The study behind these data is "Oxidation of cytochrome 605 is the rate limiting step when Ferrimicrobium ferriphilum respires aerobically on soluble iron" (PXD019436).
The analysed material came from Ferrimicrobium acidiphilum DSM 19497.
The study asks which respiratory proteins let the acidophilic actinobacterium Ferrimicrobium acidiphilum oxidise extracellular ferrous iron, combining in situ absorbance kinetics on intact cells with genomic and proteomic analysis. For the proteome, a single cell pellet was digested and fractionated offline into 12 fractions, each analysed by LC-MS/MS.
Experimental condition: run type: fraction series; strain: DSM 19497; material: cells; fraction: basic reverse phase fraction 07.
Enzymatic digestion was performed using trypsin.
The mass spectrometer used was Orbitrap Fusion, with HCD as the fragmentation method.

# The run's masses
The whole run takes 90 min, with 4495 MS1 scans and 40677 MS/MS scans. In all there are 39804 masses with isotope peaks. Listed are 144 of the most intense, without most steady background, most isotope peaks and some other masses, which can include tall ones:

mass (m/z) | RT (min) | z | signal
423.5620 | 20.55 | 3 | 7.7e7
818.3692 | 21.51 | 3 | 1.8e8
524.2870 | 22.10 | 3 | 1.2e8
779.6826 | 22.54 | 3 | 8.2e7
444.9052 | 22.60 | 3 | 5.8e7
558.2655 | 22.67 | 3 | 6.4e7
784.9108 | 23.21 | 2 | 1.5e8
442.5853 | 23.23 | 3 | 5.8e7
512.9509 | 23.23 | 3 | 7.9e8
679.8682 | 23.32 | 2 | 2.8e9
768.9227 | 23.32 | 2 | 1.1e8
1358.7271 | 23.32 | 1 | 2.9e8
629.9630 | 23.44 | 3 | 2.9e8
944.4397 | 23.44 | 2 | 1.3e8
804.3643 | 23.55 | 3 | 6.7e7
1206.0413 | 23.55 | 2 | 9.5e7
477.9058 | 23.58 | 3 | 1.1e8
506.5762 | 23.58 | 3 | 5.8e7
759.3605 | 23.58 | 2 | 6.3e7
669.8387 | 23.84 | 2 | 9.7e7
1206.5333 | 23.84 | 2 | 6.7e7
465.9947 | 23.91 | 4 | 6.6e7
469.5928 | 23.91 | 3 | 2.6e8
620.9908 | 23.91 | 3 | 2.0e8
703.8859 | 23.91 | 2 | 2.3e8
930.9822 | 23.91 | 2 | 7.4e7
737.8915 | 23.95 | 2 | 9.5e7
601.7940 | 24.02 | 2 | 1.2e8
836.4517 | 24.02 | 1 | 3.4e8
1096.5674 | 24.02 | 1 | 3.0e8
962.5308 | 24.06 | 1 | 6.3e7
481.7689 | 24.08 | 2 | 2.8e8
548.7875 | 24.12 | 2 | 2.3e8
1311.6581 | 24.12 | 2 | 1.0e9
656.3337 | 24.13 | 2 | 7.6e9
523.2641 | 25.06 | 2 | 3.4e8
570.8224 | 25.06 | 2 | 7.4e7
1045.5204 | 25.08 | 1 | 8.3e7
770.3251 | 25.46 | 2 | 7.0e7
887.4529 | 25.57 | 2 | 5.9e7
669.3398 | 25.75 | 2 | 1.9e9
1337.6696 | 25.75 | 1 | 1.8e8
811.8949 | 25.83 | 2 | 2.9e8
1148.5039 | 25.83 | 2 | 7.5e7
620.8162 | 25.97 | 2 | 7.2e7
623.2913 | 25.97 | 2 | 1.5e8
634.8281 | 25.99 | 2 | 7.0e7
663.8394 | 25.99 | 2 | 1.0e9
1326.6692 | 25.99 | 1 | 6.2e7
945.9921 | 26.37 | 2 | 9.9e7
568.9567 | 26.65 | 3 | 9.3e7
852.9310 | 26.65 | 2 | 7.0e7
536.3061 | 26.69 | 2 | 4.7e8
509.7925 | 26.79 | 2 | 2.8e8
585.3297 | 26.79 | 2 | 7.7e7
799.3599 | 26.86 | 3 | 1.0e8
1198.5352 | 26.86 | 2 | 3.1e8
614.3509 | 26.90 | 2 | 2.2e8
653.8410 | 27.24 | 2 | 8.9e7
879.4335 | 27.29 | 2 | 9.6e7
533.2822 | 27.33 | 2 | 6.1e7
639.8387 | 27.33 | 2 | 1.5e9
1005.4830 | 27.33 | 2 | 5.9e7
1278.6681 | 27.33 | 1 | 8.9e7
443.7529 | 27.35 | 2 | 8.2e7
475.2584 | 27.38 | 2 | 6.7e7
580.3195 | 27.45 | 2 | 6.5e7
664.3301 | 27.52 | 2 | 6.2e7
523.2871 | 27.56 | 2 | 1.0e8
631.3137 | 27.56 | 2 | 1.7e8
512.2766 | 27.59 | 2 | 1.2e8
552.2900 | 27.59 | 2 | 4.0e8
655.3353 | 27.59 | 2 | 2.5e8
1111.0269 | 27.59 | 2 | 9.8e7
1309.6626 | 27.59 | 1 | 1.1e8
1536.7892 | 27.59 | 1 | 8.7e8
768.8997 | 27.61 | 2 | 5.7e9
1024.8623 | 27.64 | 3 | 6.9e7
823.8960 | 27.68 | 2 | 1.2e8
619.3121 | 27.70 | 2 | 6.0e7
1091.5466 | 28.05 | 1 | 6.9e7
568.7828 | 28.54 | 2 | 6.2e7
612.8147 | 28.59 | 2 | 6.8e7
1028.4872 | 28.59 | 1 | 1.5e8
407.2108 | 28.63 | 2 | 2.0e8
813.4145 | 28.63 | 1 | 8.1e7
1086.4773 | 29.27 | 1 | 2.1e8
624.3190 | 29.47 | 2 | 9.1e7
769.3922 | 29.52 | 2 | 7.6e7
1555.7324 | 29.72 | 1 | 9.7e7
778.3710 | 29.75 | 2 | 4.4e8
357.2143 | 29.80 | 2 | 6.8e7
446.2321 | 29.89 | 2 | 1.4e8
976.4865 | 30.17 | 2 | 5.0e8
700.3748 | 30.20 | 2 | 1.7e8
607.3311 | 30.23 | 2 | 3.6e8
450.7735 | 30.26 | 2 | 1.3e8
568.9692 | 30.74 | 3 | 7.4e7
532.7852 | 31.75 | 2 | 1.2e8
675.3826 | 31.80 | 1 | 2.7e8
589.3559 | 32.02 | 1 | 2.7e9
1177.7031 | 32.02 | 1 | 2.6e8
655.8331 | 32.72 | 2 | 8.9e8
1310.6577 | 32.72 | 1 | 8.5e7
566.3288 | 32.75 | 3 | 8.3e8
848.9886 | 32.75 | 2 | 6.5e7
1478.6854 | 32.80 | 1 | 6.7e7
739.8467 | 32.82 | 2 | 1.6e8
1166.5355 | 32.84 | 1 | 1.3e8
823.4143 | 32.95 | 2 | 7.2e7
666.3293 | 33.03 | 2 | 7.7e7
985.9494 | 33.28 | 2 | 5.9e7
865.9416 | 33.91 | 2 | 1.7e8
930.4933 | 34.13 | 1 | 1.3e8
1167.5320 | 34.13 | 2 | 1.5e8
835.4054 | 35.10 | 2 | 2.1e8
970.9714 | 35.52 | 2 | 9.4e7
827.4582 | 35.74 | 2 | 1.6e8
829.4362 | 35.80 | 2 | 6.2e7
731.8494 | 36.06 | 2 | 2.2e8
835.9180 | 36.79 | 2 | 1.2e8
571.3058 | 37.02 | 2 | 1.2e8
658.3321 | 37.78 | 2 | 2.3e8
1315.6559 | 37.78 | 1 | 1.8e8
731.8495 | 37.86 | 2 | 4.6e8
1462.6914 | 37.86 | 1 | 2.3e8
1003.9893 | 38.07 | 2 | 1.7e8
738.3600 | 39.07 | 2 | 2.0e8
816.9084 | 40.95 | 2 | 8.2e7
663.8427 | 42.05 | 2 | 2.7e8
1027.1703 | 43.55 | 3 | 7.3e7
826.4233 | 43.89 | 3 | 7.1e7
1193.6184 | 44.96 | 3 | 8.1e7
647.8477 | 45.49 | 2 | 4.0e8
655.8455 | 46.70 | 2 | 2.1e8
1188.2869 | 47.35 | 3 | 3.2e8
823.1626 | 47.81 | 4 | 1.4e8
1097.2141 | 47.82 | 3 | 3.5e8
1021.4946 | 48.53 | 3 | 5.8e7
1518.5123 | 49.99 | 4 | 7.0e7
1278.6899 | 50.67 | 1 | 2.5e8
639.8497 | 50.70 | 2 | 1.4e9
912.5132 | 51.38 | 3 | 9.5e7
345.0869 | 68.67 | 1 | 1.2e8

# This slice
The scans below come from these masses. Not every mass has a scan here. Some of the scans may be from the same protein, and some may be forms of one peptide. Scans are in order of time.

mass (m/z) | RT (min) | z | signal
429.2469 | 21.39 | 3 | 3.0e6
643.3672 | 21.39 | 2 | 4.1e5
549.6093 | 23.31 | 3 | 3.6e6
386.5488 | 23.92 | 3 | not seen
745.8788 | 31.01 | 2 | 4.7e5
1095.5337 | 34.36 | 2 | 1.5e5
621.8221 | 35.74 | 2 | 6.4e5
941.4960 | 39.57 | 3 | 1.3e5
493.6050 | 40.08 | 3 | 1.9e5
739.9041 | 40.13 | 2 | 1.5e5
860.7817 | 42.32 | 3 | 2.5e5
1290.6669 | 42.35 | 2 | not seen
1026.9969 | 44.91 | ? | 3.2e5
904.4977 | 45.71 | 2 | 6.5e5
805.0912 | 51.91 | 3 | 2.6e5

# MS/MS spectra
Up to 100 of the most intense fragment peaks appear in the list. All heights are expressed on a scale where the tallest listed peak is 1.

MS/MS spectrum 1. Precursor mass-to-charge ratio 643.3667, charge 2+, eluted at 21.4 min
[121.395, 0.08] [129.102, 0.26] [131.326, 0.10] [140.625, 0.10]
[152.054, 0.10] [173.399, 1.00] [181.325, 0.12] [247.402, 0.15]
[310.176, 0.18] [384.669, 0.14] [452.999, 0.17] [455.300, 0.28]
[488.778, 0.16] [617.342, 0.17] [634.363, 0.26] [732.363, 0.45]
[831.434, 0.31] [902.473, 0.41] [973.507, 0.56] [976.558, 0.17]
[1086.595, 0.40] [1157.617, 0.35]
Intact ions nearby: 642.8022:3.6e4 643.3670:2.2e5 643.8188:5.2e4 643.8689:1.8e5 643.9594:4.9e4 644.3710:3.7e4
Matched peaks:
* 310.176 = y2
* 617.342 = y5
* 732.363 = y6
* 831.434 = y7
* 902.473 = y8
* 973.507 = y9
* 1086.595 = y10
* 1157.617 = y11
* 455.300 = b5
* 976.558 = b10
* 488.778 = b10^2
* 129.102 = y1-H2O
* 634.363 = p-H2O^2
Best match: KAIAAVN[Deamidated]GLHYK
Certainty: 99%
From: Periplasmic binding protein domain-containing protein (FEAC_28220, A0A0D8FQN3)

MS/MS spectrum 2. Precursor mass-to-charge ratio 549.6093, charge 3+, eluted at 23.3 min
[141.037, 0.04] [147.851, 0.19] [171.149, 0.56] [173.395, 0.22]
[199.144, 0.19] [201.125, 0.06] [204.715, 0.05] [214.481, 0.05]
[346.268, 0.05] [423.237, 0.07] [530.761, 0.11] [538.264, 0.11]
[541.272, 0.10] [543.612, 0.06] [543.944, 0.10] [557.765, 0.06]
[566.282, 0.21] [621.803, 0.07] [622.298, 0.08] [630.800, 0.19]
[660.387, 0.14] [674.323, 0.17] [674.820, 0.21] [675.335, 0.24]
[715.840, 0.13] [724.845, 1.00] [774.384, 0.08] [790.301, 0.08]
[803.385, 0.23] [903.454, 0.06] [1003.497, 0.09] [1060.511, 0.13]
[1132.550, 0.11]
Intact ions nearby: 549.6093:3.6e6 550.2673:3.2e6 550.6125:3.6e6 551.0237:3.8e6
Matched peaks:
* 423.237 = y3
* 538.264 = y4
* 803.385 = y6
* 1003.497 = y8
* 1060.511 = y9
* 530.761 = y9^2
* 566.282 = y10^2
* 630.800 = y11^2
* 674.323 = y12^2
* 724.845 = y13^2
* 774.384 = y14^2
* 199.144 = b2
* 557.765 = y10-NH3^2
* 621.803 = y11-H2O^2
* 622.298 = y11-NH3^2
* 715.840 = y13-H2O^2
* 171.149 = a2
* 543.612 = p-H2O^3
* 543.944 = p-NH3^3
* 201.125 = internal VT
* 674.820 = y12^2 M+1
Best match: VVTSEAGTVQHDFTR
Certainty: 99%
From: Exodeoxyribonuclease 7 large subunit (xseA, A0A0D8FT59)

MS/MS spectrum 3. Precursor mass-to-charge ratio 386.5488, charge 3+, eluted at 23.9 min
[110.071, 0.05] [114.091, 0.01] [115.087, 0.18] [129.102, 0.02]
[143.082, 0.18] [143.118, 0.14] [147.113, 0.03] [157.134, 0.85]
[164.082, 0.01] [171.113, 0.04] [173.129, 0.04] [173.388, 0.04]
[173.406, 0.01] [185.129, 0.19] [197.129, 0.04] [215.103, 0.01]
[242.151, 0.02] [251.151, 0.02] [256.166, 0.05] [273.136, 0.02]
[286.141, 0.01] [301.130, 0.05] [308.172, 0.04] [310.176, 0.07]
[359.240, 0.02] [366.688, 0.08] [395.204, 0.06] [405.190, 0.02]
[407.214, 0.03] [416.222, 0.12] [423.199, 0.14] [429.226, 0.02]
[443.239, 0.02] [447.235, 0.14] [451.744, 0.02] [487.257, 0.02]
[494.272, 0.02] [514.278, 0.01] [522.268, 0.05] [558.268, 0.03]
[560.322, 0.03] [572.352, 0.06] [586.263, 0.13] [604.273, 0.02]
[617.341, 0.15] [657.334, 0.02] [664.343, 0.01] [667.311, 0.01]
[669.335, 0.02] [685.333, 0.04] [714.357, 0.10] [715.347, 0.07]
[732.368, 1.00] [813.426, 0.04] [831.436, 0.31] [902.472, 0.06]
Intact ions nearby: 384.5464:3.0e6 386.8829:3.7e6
Compared with scan 1, this peptide measures about 128.09 Da lighter. The peaks in common include scan 1's y2, y5, y6, y7 and y8.
Matched peaks:
* 147.113 = y1
* 310.176 = y2
* 447.235 = y3
* 560.322 = y4
* 617.341 = y5
* 732.368 = y6
* 366.688 = y6^2
* 831.436 = y7
* 416.222 = y7^2
* 902.472 = y8
* 451.744 = y8^2
* 487.257 = y9^2
* 185.129 = b2
* 256.166 = b3
* 129.102 = y1-H2O
* 429.226 = y3-H2O
* 715.347 = y6-NH3
* 157.134 = a2
* 115.087 = internal AA-CO
* 143.082 = internal AA
* 143.118 = internal AV-CO
* 171.113 = internal AV
* 215.103 = internal VN[Deamidated]
* 242.151 = internal AAV
* 251.151 = internal LH
* 273.136 = internal HY-CO
* 286.141 = internal AVN[Deamidated]
* 301.130 = internal HY
* 308.172 = internal GLH
* 423.199 = internal N[Deamidated]GLH
* 110.071 = immonium H
Best match: AIAAVN[Deamidated]GLHYK
Certainty: 99%
From: Periplasmic binding protein domain-containing protein (FEAC_28220, A0A0D8FQN3)

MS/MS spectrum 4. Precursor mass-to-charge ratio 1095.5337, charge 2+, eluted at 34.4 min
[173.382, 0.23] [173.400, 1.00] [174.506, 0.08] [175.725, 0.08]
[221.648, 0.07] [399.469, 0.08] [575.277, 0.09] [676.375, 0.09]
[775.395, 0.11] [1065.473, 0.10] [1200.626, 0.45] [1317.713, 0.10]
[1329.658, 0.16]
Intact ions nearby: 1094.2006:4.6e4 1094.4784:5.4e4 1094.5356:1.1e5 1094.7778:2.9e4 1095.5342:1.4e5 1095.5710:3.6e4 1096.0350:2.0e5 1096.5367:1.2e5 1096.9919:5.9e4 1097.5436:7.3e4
Matched peaks:
* 575.277 = y5
* 775.395 = y7
* 1200.626 = y11
* 1329.658 = y12
Best match: LIAEGM[Oxidation]TEEPNTLSLDIGDR
Certainty: 60%
Lower-ranked matches: other 40%
From: XdhC Rossmann domain-containing protein (FEAC_01950, A0A0D8FY90), if the peptide is right

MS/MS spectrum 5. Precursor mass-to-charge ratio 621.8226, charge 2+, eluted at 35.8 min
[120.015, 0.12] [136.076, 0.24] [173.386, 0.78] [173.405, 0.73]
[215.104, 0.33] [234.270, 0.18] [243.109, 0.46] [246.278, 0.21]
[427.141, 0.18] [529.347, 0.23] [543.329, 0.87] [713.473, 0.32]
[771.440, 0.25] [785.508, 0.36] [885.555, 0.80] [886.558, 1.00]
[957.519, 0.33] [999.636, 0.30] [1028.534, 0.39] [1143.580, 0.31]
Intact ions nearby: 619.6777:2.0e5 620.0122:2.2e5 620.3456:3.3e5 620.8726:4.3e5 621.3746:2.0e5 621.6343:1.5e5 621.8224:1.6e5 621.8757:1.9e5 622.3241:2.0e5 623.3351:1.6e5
Matched peaks:
* 543.329 = y4
* 771.440 = y6
* 957.519 = y8
* 1028.534 = y9
* 1143.580 = y10
* 215.104 = b2
Best match: VDAGELDPWIK
Certainty: 99%
From: Tyrosine-protein phosphatase (iphP1, A0A0D8FT30)

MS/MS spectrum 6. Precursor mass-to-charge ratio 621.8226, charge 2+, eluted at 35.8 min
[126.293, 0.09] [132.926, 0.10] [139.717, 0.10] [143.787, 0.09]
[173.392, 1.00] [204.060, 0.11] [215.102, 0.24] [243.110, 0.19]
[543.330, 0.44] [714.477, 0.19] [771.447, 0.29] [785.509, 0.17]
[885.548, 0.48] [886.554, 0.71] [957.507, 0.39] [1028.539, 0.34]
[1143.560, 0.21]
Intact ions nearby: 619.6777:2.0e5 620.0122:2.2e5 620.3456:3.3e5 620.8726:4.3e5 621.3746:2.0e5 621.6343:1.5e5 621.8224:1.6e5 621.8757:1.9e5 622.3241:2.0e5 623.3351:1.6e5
Same precursor as scan 5 and at about the same time. Shared peaks include that scan's b2, y4, y6, y8, y9 and y10.
Matched peaks:
* 543.330 = y4
* 771.447 = y6
* 957.507 = y8
* 1028.539 = y9
* 1143.560 = y10
* 215.102 = b2
Best match: VDAGELDPWIK
Certainty: 99%
From: Tyrosine-protein phosphatase (iphP1, A0A0D8FT30)

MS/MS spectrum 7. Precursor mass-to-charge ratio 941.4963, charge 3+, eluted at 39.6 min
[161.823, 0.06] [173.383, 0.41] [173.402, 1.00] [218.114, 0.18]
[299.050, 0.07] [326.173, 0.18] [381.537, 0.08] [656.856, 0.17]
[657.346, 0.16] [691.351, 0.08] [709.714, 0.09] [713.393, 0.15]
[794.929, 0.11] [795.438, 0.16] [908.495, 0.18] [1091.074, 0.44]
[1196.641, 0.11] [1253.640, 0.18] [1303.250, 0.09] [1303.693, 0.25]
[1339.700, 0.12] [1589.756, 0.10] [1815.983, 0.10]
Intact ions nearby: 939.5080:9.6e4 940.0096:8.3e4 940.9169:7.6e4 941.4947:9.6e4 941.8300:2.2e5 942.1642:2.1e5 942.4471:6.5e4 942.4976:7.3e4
Matched peaks:
* 218.114 = y2
* 656.856 = b12^2
* 713.393 = b13^2
* 794.929 = b14^2
* 1815.983 = b17
* 908.495 = b17^2
* 1091.074 = b21^2
* 1253.640 = b24^2
* 326.173 = internal PID
* 795.438 = b14^2 M+1
Best match: WLVQALHGHGNVIYLGGPPGNPIDVAQ
Certainty: 90%
From: Periplasmic binding protein domain-containing protein (FEAC_28220, A0A0D8FQN3)

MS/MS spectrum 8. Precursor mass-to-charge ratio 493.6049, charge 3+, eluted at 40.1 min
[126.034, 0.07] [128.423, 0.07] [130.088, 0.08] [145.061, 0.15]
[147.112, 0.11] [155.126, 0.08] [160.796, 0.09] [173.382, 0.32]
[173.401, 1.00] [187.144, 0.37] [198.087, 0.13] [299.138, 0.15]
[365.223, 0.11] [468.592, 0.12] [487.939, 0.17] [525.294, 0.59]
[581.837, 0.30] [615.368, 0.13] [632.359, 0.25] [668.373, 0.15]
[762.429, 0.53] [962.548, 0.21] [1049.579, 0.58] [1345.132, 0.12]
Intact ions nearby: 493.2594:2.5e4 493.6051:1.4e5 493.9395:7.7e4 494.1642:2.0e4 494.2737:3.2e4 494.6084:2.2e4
Matched peaks:
* 147.112 = y1
* 365.223 = y3
* 615.368 = y5
* 762.429 = y6
* 962.548 = y8
* 1049.579 = y9
* 525.294 = y9^2
* 581.837 = y10^2
* 632.359 = y11^2
* 145.061 = b2
* 130.088 = y1-NH3
* 198.087 = b3-H2O
* 299.138 = b4-H2O
Best match: GSATISSIFHIFAK
Certainty: 99%
From: Tyrosine-protein phosphatase (iphP1, A0A0D8FT30)

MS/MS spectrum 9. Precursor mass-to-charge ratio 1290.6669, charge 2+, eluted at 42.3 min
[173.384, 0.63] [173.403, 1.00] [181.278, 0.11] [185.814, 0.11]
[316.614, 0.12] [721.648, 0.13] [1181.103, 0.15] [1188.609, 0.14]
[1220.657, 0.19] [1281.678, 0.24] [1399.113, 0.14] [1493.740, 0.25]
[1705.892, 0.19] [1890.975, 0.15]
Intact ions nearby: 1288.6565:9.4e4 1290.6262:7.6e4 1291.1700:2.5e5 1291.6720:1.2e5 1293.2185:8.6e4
Matched peaks:
* 1220.657 = y12
* 1493.740 = y15
* 1705.892 = y17
* 1890.975 = y19
* 1188.609 = b11
Best match: YPNTTINAIVTGDGQSTLGALQAFK
Certainty: 60%
Lower-ranked matches: other 40%
From: Periplasmic binding protein domain-containing protein (FEAC_28220, A0A0D8FQN3), if the peptide is right

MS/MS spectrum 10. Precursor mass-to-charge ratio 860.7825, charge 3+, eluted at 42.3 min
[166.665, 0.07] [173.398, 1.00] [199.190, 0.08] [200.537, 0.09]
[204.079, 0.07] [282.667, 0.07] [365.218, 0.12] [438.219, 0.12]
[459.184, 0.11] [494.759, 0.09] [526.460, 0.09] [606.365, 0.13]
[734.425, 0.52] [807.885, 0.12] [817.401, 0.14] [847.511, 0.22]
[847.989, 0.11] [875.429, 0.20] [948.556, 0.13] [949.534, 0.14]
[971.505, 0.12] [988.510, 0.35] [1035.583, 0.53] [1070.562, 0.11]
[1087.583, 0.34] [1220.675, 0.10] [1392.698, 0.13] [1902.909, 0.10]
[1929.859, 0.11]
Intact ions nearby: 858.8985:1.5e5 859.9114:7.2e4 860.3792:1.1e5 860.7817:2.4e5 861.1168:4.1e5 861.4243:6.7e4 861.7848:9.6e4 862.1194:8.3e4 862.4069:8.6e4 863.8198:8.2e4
Matched peaks:
* 365.218 = y3
* 606.365 = y5
* 734.425 = y7
* 847.511 = y8
* 948.556 = y9
* 1035.583 = y10
* 1220.675 = y12
* 1392.698 = y14
* 875.429 = b8
* 988.510 = b9
* 1087.583 = b10
* 459.184 = b4-NH3
* 1070.562 = b10-NH3
Best match: YPNTTINAIVTGDGQSTLGALQAFK
Certainty: 90%
From: Periplasmic binding protein domain-containing protein (FEAC_28220, A0A0D8FQN3)

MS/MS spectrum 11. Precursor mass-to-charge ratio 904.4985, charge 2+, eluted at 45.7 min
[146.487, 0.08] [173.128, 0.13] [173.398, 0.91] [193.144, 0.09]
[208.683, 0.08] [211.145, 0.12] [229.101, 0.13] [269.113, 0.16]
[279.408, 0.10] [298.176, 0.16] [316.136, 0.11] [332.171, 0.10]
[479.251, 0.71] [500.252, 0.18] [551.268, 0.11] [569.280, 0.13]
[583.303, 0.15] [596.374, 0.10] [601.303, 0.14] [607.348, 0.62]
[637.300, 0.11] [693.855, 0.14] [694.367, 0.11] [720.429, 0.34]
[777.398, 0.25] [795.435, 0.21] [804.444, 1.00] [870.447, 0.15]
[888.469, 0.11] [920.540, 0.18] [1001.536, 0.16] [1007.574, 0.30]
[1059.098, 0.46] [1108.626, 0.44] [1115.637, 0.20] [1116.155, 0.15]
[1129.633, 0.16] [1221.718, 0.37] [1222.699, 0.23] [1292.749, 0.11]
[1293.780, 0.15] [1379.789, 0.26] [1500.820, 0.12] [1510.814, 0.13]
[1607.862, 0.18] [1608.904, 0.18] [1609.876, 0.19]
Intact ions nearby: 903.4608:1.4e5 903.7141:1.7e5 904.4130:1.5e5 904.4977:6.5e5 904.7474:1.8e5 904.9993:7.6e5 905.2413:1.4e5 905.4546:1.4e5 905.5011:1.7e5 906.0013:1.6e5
Matched peaks:
* 269.113 = y2
* 479.251 = y4
* 607.348 = y5
* 720.429 = y6
* 920.540 = y8
* 1007.574 = y9
* 1108.626 = y10
* 1221.718 = y11
* 1292.749 = y12
* 1379.789 = y13
* 1510.814 = y14
* 1607.862 = y15
* 804.444 = y15^2
* 298.176 = b3
* 795.435 = y15-H2O^2
* 569.280 = b6-H2O
* 870.447 = b9-H2O
* 1608.904 = b16-H2O
* 1609.876 = b16-NH3
* 173.128 = a2
* 211.145 = internal LP
* 229.101 = internal PM
* 316.136 = internal PMS
* 500.252 = internal PMSAL
* 601.303 = internal PMSALT
Best match: SLPMSALTSSILKPLSY
Certainty: 99%
From: Periplasmic binding protein domain-containing protein (FEAC_28220, A0A0D8FQN3)

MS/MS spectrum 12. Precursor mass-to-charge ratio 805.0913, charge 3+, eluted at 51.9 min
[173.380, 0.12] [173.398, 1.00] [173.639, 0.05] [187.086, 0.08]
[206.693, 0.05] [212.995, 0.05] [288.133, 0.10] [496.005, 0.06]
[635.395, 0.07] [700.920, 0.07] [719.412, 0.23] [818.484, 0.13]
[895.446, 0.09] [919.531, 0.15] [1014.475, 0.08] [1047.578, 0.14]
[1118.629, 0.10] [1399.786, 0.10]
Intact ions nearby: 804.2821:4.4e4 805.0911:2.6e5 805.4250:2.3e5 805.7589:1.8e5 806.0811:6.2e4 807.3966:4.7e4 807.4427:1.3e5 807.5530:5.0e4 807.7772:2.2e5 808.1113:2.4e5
Matched peaks:
* 719.412 = y7
* 818.484 = y8
* 919.531 = y9
* 1047.578 = y10
* 1118.629 = y11
* 1399.786 = y14
* 288.133 = b2
* 1014.475 = b8
Best match: TWPVTNWEPALAQTVMSGLLAK
Certainty: 90%
From: Periplasmic binding protein domain-containing protein (FEAC_28220, A0A0D8FQN3)

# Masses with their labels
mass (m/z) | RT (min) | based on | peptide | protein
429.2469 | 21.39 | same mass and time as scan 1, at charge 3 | KAIAAVN[Deamidated]GLHYK | Periplasmic binding protein domain-containing protein (A0A0D8FQN3)
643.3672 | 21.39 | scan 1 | KAIAAVN[Deamidated]GLHYK | Periplasmic binding protein domain-containing protein (A0A0D8FQN3)
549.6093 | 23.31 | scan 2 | VVTSEAGTVQHDFTR | xseA
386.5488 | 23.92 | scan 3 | AIAAVN[Deamidated]GLHYK | Periplasmic binding protein domain-containing protein (A0A0D8FQN3)
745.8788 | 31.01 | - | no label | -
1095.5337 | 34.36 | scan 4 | LIAEGM[Oxidation]TEEPNTLSLDIGDR (uncertain) | XdhC Rossmann domain-containing protein (A0A0D8FY90), if the peptide is right
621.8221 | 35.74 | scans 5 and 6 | VDAGELDPWIK | iphP1
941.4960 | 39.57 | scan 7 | WLVQALHGHGNVIYLGGPPGNPIDVAQ | Periplasmic binding protein domain-containing protein (A0A0D8FQN3)
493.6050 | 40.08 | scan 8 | GSATISSIFHIFAK | iphP1
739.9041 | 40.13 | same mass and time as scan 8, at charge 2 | GSATISSIFHIFAK | iphP1
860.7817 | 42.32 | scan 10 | YPNTTINAIVTGDGQSTLGALQAFK | Periplasmic binding protein domain-containing protein (A0A0D8FQN3)
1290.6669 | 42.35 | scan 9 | YPNTTINAIVTGDGQSTLGALQAFK (uncertain) | Periplasmic binding protein domain-containing protein (A0A0D8FQN3), if the peptide is right
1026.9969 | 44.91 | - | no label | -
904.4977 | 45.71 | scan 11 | SLPMSALTSSILKPLSY | Periplasmic binding protein domain-containing protein (A0A0D8FQN3)
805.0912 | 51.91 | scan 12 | TWPVTNWEPALAQTVMSGLLAK | Periplasmic binding protein domain-containing protein (A0A0D8FQN3)

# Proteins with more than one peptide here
- Scans 1, 3, 7, 10, 11 and 12: 6 peptides of Periplasmic binding protein domain-containing protein (FEAC_28220, A0A0D8FQN3). These scans cover residues 189-215, 239-285, 334-345 and 371-387 of its 398 residues. Scan 9 may belong here too.
- Scans 5, 6 and 8: 2 peptides of Tyrosine-protein phosphatase (iphP1, A0A0D8FT30). These scans cover residues 2-12 and 123-136 of its 257 residues.